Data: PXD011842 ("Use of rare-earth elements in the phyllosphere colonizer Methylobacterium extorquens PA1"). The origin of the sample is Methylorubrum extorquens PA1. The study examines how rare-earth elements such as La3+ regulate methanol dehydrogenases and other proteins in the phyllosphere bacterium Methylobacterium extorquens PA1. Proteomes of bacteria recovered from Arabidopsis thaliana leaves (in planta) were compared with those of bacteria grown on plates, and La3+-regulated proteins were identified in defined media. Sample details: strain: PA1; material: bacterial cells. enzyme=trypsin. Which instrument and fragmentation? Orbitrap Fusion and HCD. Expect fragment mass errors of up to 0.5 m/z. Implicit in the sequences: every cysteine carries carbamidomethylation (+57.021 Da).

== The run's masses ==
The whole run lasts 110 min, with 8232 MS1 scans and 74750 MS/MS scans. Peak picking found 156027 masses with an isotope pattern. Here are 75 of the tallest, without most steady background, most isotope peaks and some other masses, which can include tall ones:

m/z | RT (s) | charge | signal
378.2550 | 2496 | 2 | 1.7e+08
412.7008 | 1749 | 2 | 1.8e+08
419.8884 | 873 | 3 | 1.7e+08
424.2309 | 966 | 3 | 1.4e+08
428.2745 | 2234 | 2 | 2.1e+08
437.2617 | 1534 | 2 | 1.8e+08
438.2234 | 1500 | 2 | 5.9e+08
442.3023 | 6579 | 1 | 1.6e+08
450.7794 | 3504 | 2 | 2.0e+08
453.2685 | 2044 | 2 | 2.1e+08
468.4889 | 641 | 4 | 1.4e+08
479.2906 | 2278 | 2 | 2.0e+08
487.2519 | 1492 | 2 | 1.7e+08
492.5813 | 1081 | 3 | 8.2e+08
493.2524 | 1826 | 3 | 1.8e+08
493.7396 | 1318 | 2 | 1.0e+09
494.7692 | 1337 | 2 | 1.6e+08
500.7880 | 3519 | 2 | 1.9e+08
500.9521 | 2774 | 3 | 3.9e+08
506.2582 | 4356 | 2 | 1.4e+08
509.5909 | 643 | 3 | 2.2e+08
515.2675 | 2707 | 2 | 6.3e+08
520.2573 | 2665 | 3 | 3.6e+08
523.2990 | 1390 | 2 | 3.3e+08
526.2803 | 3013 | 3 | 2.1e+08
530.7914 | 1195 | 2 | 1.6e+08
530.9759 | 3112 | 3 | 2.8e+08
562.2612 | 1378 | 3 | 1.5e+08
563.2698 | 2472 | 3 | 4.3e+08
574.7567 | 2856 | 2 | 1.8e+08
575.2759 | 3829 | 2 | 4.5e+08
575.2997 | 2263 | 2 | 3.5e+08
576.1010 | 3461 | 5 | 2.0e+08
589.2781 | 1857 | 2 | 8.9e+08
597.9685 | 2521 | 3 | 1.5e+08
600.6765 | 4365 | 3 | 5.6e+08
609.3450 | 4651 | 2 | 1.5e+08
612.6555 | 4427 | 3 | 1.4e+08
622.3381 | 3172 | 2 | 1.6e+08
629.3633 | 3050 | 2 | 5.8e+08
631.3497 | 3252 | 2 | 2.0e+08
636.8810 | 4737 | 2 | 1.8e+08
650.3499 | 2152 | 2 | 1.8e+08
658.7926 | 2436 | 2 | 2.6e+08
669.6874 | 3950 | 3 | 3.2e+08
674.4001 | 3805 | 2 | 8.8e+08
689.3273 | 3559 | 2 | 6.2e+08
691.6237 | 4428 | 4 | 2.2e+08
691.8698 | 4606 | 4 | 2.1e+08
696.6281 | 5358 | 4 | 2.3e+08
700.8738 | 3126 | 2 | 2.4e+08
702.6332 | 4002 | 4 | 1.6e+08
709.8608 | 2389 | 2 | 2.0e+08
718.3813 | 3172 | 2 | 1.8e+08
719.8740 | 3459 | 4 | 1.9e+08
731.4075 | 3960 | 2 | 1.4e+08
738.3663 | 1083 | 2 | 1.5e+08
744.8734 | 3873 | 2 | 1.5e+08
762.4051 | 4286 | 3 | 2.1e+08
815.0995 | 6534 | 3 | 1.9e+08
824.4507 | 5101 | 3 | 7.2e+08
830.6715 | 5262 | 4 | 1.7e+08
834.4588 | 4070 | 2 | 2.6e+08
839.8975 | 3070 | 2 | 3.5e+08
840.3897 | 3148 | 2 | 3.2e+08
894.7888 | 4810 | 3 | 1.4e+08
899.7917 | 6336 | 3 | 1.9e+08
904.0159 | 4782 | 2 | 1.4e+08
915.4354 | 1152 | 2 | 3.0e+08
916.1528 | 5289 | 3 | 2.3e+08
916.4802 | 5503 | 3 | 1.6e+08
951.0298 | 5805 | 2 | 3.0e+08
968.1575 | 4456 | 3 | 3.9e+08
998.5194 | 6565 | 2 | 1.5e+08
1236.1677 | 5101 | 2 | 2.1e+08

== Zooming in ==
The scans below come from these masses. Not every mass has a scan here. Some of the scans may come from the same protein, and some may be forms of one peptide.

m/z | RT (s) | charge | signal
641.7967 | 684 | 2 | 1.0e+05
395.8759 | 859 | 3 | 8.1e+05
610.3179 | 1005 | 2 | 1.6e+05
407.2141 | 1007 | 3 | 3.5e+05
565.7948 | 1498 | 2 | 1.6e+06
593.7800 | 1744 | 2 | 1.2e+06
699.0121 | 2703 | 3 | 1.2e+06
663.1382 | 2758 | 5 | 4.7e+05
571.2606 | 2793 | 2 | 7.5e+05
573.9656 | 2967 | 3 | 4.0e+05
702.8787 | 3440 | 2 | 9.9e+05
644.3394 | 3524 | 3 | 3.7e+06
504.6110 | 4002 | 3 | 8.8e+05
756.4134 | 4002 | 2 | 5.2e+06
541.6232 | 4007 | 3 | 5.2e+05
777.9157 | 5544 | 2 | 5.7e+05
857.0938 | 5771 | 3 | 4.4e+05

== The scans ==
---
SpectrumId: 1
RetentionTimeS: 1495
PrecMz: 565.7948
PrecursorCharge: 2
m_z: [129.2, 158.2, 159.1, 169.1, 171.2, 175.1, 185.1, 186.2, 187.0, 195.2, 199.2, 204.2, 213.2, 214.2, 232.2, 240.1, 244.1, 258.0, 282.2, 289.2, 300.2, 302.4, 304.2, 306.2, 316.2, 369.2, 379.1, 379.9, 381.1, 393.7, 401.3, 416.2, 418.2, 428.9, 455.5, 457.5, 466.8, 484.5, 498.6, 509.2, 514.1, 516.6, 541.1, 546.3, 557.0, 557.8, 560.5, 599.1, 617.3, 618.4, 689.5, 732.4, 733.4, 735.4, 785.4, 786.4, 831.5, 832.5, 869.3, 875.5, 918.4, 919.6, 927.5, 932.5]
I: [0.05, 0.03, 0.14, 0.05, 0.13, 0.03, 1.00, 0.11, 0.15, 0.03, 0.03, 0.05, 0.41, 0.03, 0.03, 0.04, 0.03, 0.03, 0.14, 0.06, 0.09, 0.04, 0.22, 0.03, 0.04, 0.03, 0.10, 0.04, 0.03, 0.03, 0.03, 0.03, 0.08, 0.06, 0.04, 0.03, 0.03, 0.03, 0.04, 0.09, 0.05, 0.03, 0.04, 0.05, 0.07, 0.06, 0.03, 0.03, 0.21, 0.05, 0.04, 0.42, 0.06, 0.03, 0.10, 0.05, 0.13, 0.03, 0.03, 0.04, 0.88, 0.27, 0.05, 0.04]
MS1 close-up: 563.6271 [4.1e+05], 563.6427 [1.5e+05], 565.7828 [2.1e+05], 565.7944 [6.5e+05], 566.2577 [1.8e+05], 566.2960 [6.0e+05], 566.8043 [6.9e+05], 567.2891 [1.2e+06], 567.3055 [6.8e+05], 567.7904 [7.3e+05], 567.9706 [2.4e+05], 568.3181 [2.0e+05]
Best candidate: IVSVDAQEGGR, 99%
Source protein: Putative peptidoglycan-binding LysM (TK0001_0459, A0A2N9AIC0, Methylorubrum extorquens)
Assignments: 158.2 y(1)-NH3, 175.1 y(1), 185.1 a(2), 195.2 b(2)-H2O, 213.2 b(2), 232.2 y(2), 282.2 b(3)-H2O, 289.2 y(3), 300.2 b(3), 401.3 y(4)-NH3, 416.2 y(8)^2, 418.2 y(4), 509.2 y(10)^2, 546.3 y(5), 617.3 y(6), 618.4 y(6) 13C, 732.4 y(7), 733.4 y(7) 13C, 831.5 y(8), 832.5 y(8) 13C, 918.4 y(9), 919.6 y(9) 13C

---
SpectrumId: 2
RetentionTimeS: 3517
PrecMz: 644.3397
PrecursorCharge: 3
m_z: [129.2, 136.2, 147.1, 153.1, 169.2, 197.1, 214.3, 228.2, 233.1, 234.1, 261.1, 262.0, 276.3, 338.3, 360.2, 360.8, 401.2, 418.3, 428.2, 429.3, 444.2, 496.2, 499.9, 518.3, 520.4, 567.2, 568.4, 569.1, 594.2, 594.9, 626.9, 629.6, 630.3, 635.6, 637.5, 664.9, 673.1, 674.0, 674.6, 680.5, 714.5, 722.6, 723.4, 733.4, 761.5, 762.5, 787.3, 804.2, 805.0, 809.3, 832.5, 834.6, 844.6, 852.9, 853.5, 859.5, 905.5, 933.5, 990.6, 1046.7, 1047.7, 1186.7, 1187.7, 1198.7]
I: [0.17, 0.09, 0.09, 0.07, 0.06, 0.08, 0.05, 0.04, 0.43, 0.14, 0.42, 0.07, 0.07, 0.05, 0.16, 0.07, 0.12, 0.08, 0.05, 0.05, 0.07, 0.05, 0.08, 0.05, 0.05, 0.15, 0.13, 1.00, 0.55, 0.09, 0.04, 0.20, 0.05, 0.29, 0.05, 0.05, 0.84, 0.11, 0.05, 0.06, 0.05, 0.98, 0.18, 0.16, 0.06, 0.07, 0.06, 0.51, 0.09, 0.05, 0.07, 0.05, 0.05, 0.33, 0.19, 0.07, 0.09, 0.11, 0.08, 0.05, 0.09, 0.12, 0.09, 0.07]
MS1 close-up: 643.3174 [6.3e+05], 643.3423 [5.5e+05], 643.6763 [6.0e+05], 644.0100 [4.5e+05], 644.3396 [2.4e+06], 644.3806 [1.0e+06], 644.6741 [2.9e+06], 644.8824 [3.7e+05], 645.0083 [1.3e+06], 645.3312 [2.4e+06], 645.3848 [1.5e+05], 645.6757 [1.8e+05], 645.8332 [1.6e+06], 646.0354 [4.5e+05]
Best candidate: AGVPYVSAPVFGRPDAAEK, 99%
Source protein: Putative NAD-binding dehydrogenase, putative 2-hydroxy-3-oxopropionate reductase (TK0001_2611, A0A2N9APH7, Methylorubrum extorquens)
Assignments: 129.2 b(2) or y(1)-H2O, 136.2 immonium Y, 147.1 y(1), 228.2 b(3), 276.3 y(2), 401.2 y(4)-NH3, 418.3 y(4), 496.2 y(9)^2, 569.1 y(16)^3, 594.2 y(11)^2, 629.6 y(12)^2, 630.3 y(6), 673.1 y(13)^2, 674.6 b(7), 722.6 y(14)^2, 804.2 y(15)^2, 852.9 y(16)^2, 990.6 y(9), 1186.7 y(11), 1187.7 y(11) 13C

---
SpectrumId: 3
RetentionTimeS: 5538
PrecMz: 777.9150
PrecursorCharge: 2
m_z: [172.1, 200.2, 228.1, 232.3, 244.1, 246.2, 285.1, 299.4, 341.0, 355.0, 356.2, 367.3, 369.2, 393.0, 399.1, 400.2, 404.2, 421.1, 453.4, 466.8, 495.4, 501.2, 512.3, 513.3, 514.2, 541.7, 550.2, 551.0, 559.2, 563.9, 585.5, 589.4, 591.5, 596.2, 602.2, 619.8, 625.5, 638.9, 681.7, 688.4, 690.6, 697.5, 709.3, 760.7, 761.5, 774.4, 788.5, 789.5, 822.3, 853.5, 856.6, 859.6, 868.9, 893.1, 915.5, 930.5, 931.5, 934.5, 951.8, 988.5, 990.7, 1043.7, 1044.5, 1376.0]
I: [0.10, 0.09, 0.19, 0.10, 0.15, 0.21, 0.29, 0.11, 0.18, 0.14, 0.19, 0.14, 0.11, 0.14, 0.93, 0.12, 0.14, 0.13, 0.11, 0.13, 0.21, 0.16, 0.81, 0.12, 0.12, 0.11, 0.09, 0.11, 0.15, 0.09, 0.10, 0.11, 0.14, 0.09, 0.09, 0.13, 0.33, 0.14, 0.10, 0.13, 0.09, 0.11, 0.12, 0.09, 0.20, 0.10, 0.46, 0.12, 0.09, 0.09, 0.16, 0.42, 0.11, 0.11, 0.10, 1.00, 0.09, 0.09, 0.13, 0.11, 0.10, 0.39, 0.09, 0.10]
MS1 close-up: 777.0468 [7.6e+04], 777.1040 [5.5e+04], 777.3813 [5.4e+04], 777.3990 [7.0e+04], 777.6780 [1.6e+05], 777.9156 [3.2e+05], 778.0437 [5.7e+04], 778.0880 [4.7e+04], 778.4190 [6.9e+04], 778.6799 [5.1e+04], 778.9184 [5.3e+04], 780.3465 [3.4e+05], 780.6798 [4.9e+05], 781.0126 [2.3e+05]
Best candidate: [Carbamyl]-GALNIIAAGDDAAIAR, 90%
Source protein: Putative NAD-binding dehydrogenase, putative 2-hydroxy-3-oxopropionate reductase (TK0001_2611, A0A2N9APH7, Methylorubrum extorquens)
Assignments: 172.1 b(2), 228.1 y(2)-H2O, 246.2 y(2), 285.1 b(3), 399.1 b(4), 400.2 b(4) 13C, 495.4 b(5)-NH3, 501.2 y(5), 512.3 b(5), 513.3 b(5) 13C, 625.5 b(6), 788.5 y(8), 789.5 y(8) 13C, 859.6 y(9), 930.5 y(10), 931.5 y(10) 13C, 1043.7 y(11), 1044.5 y(11) 13C

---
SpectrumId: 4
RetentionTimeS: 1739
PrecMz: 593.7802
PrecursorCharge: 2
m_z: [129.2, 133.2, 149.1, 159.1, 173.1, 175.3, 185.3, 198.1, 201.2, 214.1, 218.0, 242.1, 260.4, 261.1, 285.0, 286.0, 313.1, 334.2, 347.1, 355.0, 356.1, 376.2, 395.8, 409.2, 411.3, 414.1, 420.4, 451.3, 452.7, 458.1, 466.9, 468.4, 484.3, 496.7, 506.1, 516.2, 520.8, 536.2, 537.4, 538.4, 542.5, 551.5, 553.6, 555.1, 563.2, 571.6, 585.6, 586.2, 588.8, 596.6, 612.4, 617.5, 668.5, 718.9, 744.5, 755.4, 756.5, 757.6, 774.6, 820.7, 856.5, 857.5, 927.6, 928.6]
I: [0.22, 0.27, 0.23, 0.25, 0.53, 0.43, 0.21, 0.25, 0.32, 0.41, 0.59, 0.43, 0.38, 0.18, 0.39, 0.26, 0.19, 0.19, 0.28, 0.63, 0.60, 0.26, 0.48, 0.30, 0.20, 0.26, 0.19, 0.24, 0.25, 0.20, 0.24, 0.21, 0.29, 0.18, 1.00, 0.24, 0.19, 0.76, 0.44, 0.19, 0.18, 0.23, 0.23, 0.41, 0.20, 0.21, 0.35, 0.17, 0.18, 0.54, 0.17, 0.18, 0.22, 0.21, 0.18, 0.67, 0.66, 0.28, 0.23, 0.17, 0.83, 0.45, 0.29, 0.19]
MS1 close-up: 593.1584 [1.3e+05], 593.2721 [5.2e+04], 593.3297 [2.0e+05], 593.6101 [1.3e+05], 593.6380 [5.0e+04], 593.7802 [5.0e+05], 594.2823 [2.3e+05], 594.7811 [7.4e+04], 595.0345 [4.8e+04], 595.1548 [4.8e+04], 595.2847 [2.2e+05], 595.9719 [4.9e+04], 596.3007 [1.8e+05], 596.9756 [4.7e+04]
Best candidate: TGTATSMQSFR, 99%
Source protein: YbdD/YjiX family protein (BK022_00710, A0A1S1PE30, Methylorubrum extorquens)
Assignments: 159.1 b(2), 175.3 y(1), 242.1 b(3)-H2O, 409.2 y(3), 537.4 y(4), 538.4 y(4) 13C, 668.5 y(5), 755.4 y(6), 856.5 y(7), 857.5 y(7) 13C, 927.6 y(8), 928.6 y(8) 13C

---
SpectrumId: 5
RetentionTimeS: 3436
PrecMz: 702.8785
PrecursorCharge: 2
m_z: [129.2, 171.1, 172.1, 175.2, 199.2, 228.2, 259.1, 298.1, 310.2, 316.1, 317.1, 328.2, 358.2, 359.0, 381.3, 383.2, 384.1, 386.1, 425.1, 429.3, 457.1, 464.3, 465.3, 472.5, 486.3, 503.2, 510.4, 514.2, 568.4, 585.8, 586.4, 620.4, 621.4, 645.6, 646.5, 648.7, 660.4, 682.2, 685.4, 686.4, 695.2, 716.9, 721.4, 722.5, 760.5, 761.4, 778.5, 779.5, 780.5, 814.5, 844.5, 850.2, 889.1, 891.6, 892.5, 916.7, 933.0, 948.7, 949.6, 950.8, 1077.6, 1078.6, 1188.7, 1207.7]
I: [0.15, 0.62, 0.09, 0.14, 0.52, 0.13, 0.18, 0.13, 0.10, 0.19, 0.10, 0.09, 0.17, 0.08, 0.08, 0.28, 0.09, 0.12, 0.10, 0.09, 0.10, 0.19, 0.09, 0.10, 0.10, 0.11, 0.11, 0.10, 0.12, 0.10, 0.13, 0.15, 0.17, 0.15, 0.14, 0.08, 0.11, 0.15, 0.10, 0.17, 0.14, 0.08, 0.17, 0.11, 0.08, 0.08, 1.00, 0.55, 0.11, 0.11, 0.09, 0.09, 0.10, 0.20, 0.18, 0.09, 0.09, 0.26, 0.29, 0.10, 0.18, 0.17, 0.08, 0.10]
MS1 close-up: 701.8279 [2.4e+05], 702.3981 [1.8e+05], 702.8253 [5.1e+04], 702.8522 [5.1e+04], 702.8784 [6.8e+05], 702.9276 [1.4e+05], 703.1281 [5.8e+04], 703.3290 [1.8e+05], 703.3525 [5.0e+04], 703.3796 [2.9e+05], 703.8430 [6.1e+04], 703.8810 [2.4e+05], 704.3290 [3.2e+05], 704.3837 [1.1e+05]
Best candidate: VVEEGIGTGVFAAR, 99%
Source protein: TetR family transcriptional regulator (KEC54_09415, A0AAX3WJY2, Methylorubrum extorquens)
Assignments: 171.1 a(2), 175.2 y(1), 199.2 b(2), 228.2 y(2)-H2O, 310.2 b(3)-H2O, 328.2 b(3), 429.3 a(4), 464.3 y(4), 486.3 a(5), 514.2 b(5), 620.4 y(6), 721.4 y(7), 778.5 y(8), 779.5 y(8) 13C, 814.5 a(9), 891.6 y(9), 948.7 y(10), 1077.6 y(11)

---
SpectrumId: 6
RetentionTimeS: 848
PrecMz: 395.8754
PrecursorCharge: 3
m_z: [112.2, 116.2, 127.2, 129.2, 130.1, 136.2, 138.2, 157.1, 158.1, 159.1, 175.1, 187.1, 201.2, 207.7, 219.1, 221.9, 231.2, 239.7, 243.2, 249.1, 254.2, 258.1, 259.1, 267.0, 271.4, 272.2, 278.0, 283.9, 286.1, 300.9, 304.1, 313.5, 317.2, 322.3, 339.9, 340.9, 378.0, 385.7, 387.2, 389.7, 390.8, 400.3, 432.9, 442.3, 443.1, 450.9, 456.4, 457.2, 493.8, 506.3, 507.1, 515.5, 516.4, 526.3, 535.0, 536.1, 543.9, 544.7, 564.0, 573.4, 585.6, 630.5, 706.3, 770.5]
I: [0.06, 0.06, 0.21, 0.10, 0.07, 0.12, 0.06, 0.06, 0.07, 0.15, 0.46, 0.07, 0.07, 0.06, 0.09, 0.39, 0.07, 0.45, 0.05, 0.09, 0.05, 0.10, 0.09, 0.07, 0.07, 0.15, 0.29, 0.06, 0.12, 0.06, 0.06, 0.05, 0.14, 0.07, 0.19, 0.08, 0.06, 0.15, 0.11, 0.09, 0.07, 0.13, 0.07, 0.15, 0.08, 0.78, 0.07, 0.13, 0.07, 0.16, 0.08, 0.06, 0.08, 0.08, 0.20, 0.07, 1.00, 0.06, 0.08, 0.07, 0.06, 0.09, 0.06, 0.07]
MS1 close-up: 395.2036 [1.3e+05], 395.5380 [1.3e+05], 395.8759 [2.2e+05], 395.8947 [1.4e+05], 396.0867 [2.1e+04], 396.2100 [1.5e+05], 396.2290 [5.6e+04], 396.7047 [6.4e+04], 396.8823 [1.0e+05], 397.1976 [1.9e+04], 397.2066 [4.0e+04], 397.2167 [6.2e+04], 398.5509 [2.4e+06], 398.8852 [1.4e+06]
Best candidate: VWNRSPEAAR, 99%
Source protein: Putative NAD-binding dehydrogenase, putative 2-hydroxy-3-oxopropionate reductase (TK0001_2611, A0A2N9APH7, Methylorubrum extorquens)
Assignments: 157.1 y(1)-H2O, 158.1 y(1)-NH3, 159.1 immonium W, 175.1 y(1), 258.1 a(2), 272.2 y(5)^2, 286.1 b(2), 317.2 y(3), 322.3 b(5)^2, 400.3 b(3), 450.9 y(8)^2, 506.3 b(9)^2, 543.9 y(9)^2

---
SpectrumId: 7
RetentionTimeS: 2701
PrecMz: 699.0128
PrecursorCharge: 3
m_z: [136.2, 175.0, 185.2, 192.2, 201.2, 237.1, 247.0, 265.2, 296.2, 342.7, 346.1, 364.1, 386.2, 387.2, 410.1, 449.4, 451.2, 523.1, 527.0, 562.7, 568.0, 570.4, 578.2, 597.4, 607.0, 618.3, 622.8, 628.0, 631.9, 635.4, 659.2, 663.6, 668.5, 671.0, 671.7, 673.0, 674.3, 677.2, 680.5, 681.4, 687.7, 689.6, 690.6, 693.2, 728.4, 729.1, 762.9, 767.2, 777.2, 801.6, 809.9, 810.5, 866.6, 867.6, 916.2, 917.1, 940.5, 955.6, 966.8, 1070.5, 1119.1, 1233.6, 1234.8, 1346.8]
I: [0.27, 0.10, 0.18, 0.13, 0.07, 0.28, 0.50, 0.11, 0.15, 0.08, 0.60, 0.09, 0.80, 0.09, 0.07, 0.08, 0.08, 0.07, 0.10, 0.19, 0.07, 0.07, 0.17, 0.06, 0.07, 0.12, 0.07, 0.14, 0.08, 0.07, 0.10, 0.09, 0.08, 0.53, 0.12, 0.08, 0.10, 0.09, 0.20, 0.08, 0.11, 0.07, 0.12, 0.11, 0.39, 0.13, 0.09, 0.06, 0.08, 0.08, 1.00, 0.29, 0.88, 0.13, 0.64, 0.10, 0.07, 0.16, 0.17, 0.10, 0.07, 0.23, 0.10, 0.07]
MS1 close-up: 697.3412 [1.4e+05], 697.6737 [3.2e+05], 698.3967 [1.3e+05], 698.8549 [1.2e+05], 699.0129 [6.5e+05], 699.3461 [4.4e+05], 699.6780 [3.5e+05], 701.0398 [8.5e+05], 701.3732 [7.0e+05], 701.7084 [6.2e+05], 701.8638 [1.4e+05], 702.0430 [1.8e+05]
Best candidate: YTVIYDANQEQIRDPNR, 99%
Source protein: Putative peptidoglycan-binding LysM (TK0001_0459, A0A2N9AIC0, Methylorubrum extorquens)
Assignments: 175.0 y(1), 237.1 a(2), 247.0 b(2)-H2O, 265.2 b(2), 346.1 b(3)-H2O, 364.1 b(3), 386.2 y(3), 387.2 y(3) 13C, 449.4 a(4), 578.2 y(9)^2 or y(14)^3, 635.4 y(10)^2, 663.6 b(11)^2, 671.0 y(11)^2, 693.2 precursor-H2O^3, 728.4 y(12)^2, 809.9 y(13)^2, 866.6 y(14)^2, 916.2 y(15)^2, 940.5 b(8), 966.8 y(16)^2

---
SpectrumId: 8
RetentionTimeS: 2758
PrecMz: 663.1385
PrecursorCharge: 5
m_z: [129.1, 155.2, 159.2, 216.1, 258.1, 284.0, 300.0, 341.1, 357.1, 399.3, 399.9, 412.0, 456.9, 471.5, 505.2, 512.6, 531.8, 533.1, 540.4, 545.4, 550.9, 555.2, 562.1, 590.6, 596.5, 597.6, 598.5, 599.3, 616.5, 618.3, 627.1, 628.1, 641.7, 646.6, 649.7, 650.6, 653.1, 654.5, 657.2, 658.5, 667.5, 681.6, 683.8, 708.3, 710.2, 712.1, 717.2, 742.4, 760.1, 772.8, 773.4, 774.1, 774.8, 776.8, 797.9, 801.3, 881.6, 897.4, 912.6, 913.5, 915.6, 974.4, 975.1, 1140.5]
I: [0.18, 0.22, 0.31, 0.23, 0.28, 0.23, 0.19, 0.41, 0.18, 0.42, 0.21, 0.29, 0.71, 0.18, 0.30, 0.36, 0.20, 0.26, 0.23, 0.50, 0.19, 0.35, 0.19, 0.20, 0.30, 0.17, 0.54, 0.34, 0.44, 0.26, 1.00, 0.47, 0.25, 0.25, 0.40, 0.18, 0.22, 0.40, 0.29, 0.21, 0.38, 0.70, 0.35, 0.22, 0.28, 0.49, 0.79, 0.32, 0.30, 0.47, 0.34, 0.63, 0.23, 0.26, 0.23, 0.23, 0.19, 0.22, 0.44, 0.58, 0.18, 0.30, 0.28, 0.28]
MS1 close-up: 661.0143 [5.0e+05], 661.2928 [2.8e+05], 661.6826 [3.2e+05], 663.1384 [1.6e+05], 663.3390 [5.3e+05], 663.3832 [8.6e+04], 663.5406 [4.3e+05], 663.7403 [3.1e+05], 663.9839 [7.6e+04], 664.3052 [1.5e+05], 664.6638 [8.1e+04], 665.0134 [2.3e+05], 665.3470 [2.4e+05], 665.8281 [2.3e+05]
Best candidate: AGKAPSTDSPHAALGALSQEGIGPGEPSAADAKPR, 99%
Source protein: Putative peptidoglycan-binding LysM (TK0001_0459, A0A2N9AIC0, Methylorubrum extorquens)
Assignments: 129.1 b(2), 456.9 b(10)^2 or y(9)^2, 471.5 y(4), 545.4 b(18)^3, 596.5 b(13)^2 or b(7)-NH3, 598.5 y(12)^2, 627.1 y(13)^2, 653.1 b(14)^2, 681.6 b(15)^2, 712.1 y(15)^2, 717.2 b(16)^2, 773.4 b(17)^2, 776.8 y(16)^2, 912.6 y(9) or b(10), 974.4 b(21)^2

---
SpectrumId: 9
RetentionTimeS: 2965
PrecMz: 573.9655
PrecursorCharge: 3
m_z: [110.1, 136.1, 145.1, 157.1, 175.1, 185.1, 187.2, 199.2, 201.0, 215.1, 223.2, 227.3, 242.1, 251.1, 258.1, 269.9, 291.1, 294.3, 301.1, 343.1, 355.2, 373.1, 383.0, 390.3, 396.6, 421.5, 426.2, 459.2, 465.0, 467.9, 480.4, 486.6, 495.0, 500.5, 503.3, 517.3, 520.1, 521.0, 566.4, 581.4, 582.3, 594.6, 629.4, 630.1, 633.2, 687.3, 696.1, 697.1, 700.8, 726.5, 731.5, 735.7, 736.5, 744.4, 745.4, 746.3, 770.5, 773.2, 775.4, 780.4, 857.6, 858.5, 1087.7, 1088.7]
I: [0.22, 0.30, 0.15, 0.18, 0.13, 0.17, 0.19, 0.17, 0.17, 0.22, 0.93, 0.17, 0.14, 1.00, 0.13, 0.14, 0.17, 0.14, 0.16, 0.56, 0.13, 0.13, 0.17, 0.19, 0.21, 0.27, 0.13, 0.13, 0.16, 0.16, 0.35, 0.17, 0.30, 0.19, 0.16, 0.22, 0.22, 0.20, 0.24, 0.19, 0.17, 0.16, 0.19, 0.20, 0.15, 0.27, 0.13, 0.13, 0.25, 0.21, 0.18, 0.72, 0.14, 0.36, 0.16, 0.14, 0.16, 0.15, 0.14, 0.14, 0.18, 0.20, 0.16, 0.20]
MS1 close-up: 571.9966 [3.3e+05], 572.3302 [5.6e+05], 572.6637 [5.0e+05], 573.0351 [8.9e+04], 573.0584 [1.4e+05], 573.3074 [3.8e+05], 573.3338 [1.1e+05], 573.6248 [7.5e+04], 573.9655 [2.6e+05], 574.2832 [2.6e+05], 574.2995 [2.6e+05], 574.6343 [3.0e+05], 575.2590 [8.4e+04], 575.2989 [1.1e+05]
Best candidate: HLPDGLTELYTHPAR, 99%
Source protein: Hopanoid biosynthesis-associated protein HpnK (hpnK, A0AAX3WB32, Methylorubrum extorquens)
Assignments: 110.1 immonium H, 136.1 immonium Y, 157.1 y(1)-H2O, 175.1 y(1), 223.2 a(2), 251.1 b(2), 343.1 y(3), 480.4 y(4), 520.1 b(5), 581.4 y(5), 629.4 y(11)^2, 633.2 b(6), 687.3 y(12)^2, 735.7 y(13)^2, 744.4 y(6), 745.4 y(6) 13C, 857.6 y(7), 1087.7 y(9)

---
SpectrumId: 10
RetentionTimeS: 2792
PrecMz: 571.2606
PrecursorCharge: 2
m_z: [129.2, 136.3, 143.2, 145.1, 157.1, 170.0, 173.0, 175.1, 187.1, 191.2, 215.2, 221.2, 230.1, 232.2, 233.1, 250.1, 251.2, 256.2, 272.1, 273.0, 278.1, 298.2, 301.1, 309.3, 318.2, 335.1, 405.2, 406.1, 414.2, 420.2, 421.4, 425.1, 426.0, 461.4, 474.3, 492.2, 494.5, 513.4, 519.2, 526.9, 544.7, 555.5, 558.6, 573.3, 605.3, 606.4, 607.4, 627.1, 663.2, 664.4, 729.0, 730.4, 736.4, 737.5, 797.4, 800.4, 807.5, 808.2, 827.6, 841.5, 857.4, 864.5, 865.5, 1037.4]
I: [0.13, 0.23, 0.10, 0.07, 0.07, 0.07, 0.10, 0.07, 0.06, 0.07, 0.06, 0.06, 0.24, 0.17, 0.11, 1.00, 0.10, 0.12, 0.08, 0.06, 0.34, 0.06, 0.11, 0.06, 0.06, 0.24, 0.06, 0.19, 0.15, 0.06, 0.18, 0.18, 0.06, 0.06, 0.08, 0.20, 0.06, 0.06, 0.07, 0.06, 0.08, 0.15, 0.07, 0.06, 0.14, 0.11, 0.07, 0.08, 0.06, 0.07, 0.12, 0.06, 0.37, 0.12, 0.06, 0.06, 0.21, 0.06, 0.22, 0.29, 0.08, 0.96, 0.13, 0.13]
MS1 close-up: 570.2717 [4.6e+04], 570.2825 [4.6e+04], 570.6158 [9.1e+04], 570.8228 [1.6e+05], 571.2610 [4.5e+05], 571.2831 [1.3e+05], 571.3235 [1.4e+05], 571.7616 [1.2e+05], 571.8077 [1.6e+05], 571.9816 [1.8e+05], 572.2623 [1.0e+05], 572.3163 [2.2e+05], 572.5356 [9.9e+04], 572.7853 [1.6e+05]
Best candidate: NYGAMIMEGR, 99%
Source protein: Putative NAD-binding dehydrogenase, putative 2-hydroxy-3-oxopropionate reductase (TK0001_2611, A0A2N9APH7, Methylorubrum extorquens)
Assignments: 157.1 y(1)-H2O, 175.1 y(1), 232.2 y(2), 250.1 a(2), 278.1 b(2), 318.2 b(3)-NH3, 335.1 b(3), 406.1 b(4), 492.2 y(4), 519.2 b(5)-H2O, 605.3 y(5), 736.4 y(6), 737.5 y(6) 13C, 807.5 y(7), 864.5 y(8), 865.5 y(8) 13C

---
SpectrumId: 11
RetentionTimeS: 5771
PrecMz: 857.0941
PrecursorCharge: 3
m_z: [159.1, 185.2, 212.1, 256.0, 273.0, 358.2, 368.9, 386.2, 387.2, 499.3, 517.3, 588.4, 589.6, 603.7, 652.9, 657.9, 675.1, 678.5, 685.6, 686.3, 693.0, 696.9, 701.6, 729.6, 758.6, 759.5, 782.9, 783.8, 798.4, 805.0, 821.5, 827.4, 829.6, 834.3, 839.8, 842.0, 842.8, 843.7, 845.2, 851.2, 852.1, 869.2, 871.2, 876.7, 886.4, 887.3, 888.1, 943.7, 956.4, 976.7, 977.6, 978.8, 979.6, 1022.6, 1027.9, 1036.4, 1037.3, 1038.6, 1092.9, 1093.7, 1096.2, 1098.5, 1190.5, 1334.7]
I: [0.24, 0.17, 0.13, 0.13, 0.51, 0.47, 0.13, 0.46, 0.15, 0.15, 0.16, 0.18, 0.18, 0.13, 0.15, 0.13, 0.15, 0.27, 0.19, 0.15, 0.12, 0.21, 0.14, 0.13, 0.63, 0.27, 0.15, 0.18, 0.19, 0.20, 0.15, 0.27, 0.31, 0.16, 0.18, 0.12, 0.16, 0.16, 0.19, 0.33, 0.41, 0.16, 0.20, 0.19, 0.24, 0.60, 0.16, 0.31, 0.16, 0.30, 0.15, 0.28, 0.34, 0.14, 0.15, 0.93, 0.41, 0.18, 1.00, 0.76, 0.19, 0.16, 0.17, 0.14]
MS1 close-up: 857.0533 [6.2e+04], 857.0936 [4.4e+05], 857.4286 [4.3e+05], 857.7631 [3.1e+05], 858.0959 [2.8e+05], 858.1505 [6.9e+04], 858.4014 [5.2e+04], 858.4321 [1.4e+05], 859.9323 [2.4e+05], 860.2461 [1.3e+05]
Best candidate: [Carbamyl]-DNLLDAIAHGDGDKDFAGLATVAAR, 85%
Source protein: Putative NAD-binding dehydrogenase, putative 2-hydroxy-3-oxopropionate reductase (TK0001_2611, A0A2N9APH7, Methylorubrum extorquens)
Assignments: 159.1 b(1), 256.0 b(2)-NH3, 273.0 b(2), 358.2 a(3), 386.2 b(3), 387.2 b(3) 13C, 499.3 b(4), 517.3 y(5), 588.4 y(6), 652.9 y(20)^3, 701.6 y(7), 758.6 y(8), 759.5 y(8) 13C, 798.4 b(7), 829.6 y(9), 871.2 b(16)^2, 886.4 y(18)^2, 976.7 y(10), 977.6 y(10) 13C, 978.8 y(20)^2, 1036.4 y(21)^2, 1092.9 y(22)^2, 1334.7 y(13)

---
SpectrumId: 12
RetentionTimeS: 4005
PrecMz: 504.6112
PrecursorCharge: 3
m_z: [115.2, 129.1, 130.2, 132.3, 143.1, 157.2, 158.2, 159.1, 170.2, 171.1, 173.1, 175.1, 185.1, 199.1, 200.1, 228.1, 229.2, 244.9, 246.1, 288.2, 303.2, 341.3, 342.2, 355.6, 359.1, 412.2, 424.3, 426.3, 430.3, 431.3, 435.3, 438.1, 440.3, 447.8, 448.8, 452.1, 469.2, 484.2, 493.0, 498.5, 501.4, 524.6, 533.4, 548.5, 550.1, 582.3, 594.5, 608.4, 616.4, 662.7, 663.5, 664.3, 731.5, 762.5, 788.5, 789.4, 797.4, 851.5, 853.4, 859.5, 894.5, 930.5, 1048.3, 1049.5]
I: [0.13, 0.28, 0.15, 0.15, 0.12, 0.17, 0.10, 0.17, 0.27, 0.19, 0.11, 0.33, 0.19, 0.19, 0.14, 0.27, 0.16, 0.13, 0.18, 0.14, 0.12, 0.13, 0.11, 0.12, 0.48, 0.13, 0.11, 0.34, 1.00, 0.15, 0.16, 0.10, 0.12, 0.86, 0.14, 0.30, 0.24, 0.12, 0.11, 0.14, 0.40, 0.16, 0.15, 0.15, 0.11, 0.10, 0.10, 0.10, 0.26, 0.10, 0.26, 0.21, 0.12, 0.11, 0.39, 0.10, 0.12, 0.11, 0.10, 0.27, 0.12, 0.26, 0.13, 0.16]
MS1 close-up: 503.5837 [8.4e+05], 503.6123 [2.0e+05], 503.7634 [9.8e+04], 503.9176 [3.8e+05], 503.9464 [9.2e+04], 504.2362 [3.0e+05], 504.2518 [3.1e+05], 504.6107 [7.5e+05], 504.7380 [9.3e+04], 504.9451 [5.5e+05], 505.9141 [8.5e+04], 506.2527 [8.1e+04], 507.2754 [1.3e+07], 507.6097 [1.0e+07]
Relative to scan 3, this peptide measures about 43.00 Da lighter. The peaks in common include that scan's y(2), y(5), y(8), y(9) and y(10). Moved by the same mass: that scan's b(2) to 129.1, b(5) to 469.2, b(6) to 582.3.
Best candidate: GALNIIAAGDDAAIAR, 99%
Source protein: Putative NAD-binding dehydrogenase, putative 2-hydroxy-3-oxopropionate reductase (TK0001_2611, A0A2N9APH7, Methylorubrum extorquens)
Assignments: 129.1 b(2), 157.2 y(1)-H2O, 175.1 y(1), 228.1 y(2)-H2O, 246.1 y(2), 341.3 y(3)-H2O, 359.1 y(3), 430.3 y(4), 431.3 y(4) 13C, 469.2 b(5), 501.4 y(5), 582.3 b(6), 616.4 y(6), 731.5 y(7), 788.5 y(8), 789.4 y(8) 13C, 859.5 y(9), 930.5 y(10)

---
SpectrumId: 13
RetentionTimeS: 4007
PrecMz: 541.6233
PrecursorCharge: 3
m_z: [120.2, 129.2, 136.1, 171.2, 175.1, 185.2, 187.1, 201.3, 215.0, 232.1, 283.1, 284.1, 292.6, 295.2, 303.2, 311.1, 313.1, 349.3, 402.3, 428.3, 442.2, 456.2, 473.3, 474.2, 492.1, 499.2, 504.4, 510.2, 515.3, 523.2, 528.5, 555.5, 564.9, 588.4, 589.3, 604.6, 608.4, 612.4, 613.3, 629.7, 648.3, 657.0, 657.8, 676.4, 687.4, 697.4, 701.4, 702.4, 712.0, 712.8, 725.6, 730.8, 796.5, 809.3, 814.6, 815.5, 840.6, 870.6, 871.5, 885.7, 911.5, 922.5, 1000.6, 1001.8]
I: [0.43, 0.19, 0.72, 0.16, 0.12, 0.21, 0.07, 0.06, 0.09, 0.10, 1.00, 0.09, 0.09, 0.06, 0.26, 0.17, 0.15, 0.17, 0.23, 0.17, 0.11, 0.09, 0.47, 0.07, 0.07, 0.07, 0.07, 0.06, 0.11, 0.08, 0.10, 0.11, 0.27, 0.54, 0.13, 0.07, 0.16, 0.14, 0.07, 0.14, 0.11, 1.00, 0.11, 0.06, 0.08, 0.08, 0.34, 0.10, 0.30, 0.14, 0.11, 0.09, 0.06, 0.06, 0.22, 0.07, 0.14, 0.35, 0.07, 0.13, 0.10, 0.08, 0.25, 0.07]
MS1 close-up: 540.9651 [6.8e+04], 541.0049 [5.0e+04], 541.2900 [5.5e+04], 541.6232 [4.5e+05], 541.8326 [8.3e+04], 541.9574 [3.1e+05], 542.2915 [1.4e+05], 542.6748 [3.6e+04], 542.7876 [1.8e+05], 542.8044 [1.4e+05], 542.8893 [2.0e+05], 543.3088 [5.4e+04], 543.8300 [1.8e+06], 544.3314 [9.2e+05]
Best candidate: YFPSKDALLDAVAGR, 99%
Source protein: TetR family transcriptional regulator (KEC54_09415, A0AAX3WJY2, Methylorubrum extorquens)
Assignments: 120.2 immonium F, 136.1 immonium Y, 175.1 y(1), 232.1 y(2), 283.1 a(2), 303.2 y(3), 311.1 b(2), 402.3 y(4), 473.3 y(5), 474.2 y(5) 13C, 564.9 y(11)^2, 588.4 y(6), 589.3 y(6) 13C, 608.4 y(12)^2, 657.0 y(13)^2, 687.4 b(13)-H2O^2, 701.4 y(7), 702.4 y(7) 13C, 730.8 y(14)^2, 796.5 y(8)-H2O, 809.3 b(7), 814.6 y(8), 815.5 y(8) 13C, 885.7 y(9), 922.5 b(8), 1000.6 y(10), 1001.8 y(10) 13C

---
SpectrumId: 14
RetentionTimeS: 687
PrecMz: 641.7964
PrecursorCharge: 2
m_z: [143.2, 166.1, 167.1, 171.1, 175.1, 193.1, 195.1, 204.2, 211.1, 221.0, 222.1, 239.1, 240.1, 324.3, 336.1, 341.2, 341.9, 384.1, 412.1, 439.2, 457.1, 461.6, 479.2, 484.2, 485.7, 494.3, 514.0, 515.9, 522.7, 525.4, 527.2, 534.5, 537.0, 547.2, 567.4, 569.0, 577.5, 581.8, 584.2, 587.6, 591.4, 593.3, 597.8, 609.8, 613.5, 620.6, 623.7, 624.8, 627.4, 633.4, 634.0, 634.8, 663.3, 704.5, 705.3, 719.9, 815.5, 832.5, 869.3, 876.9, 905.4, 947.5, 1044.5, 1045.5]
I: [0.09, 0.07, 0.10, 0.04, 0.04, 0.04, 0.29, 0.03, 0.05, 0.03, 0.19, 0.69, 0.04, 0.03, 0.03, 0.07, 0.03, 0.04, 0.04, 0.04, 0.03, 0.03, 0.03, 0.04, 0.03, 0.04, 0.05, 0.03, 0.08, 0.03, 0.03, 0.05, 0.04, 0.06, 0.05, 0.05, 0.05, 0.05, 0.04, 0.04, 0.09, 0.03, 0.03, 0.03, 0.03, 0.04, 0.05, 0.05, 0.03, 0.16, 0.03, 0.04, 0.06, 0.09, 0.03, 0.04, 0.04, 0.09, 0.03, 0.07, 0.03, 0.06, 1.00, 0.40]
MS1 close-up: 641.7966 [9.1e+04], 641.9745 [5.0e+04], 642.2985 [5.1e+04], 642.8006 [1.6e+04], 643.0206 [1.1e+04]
Best candidate: THPDQAPMTER, 99%
Source protein: YbdD/YjiX family protein (BK022_00710, A0A1S1PE30, Methylorubrum extorquens)
Assignments: 211.1 a(2), 222.1 b(2)-NH3, 239.1 b(2), 522.7 y(9)^2, 591.4 y(10)^2, 704.5 y(6), 705.3 y(6) 13C, 815.5 y(7)-NH3, 832.5 y(7), 947.5 y(8), 1044.5 y(9), 1045.5 y(9) 13C

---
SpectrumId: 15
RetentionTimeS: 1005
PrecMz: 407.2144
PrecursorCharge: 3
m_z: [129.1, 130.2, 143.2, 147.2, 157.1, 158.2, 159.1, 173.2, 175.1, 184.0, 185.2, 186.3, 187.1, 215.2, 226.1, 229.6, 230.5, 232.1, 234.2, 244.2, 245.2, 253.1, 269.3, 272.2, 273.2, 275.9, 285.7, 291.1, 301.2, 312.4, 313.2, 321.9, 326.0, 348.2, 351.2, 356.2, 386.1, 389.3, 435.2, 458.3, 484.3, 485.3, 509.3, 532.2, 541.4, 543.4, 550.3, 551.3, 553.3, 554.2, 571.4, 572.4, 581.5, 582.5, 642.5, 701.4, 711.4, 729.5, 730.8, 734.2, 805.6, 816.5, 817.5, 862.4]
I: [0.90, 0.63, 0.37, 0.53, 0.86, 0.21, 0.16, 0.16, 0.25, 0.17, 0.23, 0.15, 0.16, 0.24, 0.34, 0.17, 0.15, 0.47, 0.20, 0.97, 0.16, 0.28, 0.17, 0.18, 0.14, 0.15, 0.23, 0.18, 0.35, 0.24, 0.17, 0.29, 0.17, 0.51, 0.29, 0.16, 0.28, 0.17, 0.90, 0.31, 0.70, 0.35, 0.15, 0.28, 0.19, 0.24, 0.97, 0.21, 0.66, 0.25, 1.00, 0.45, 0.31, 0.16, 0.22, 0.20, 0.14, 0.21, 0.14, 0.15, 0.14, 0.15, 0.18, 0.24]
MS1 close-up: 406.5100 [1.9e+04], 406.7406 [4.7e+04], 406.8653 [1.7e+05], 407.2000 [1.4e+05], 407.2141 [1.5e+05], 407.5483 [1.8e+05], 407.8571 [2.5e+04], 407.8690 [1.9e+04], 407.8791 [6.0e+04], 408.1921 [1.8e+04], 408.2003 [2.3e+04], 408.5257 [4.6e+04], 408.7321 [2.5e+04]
Best candidate: IRVDSVDSGGSK, 99%
Source protein: Putative peptidoglycan-binding LysM (TK0001_0459, A0A2N9AIC0, Methylorubrum extorquens)
Assignments: 129.1 y(1)-H2O, 147.2 y(1), 185.2 b(3)^2, 234.2 y(2), 275.9 y(6)^2, 291.1 y(3), 348.2 y(4), 435.2 y(5), 484.3 b(4), 550.3 y(6), 551.3 y(6) 13C, 553.3 b(5)-H2O or y(11)^2, 571.4 b(5), 572.4 b(5) 13C

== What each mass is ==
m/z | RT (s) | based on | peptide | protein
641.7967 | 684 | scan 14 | THPDQAPMTER | YbdD/YjiX family protein (A0A1S1PE30)
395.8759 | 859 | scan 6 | VWNRSPEAAR | Putative NAD-binding dehydrogenase, putative 2-hydroxy-3-oxopropionate reductase (A0A2N9APH7)
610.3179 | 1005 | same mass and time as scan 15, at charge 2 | IRVDSVDSGGSK | Putative peptidoglycan-binding LysM (A0A2N9AIC0)
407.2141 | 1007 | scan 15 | IRVDSVDSGGSK | Putative peptidoglycan-binding LysM (A0A2N9AIC0)
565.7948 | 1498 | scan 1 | IVSVDAQEGGR | Putative peptidoglycan-binding LysM (A0A2N9AIC0)
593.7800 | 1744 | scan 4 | TGTATSMQSFR | YbdD/YjiX family protein (A0A1S1PE30)
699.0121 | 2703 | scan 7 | YTVIYDANQEQIRDPNR | Putative peptidoglycan-binding LysM (A0A2N9AIC0)
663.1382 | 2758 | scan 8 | AGKAPSTDSPHAALGALSQEGIGPGEPSAADAKPR | Putative peptidoglycan-binding LysM (A0A2N9AIC0)
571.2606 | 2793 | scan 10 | NYGAMIMEGR | Putative NAD-binding dehydrogenase, putative 2-hydroxy-3-oxopropionate reductase (A0A2N9APH7)
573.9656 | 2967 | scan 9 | HLPDGLTELYTHPAR | hpnK
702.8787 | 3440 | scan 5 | VVEEGIGTGVFAAR | TetR family transcriptional regulator (A0AAX3WJY2)
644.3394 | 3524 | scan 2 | AGVPYVSAPVFGRPDAAEK | Putative NAD-binding dehydrogenase, putative 2-hydroxy-3-oxopropionate reductase (A0A2N9APH7)
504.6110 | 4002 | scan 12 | GALNIIAAGDDAAIAR | Putative NAD-binding dehydrogenase, putative 2-hydroxy-3-oxopropionate reductase (A0A2N9APH7)
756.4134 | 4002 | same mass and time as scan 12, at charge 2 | GALNIIAAGDDAAIAR | Putative NAD-binding dehydrogenase, putative 2-hydroxy-3-oxopropionate reductase (A0A2N9APH7)
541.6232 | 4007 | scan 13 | YFPSKDALLDAVAGR | TetR family transcriptional regulator (A0AAX3WJY2)
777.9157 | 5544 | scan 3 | [Carbamyl]-GALNIIAAGDDAAIAR | Putative NAD-binding dehydrogenase, putative 2-hydroxy-3-oxopropionate reductase (A0A2N9APH7)
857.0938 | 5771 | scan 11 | [Carbamyl]-DNLLDAIAHGDGDKDFAGLATVAAR | Putative NAD-binding dehydrogenase, putative 2-hydroxy-3-oxopropionate reductase (A0A2N9APH7)

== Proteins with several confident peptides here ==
- Scans 1, 7, 8 and 15: 4 peptides of Putative peptidoglycan-binding LysM (TK0001_0459, A0A2N9AIC0, Methylorubrum extorquens). These scans cover residues 62-96, 254-264, 312-323 and 466-482 of its 511 residues.
- Scans 2, 3, 6, 10, 11 and 12: 5 peptides of Putative NAD-binding dehydrogenase, putative 2-hydroxy-3-oxopropionate reductase (TK0001_2611, A0A2N9APH7, Methylorubrum extorquens). These scans cover residues 28-37, 107-141, 214-223 and 260-284 of its 288 residues.
- Scans 4 and 14: 2 peptides of YbdD/YjiX family protein (BK022_00710, A0A1S1PE30, Methylorubrum extorquens). These scans cover residues 2-12 and 45-55 of its 77 residues.
- Scans 5 and 13: 2 peptides of TetR family transcriptional regulator (KEC54_09415, A0AAX3WJY2, Methylorubrum extorquens). These scans cover residues 90-104 and 177-190 of its 243 residues.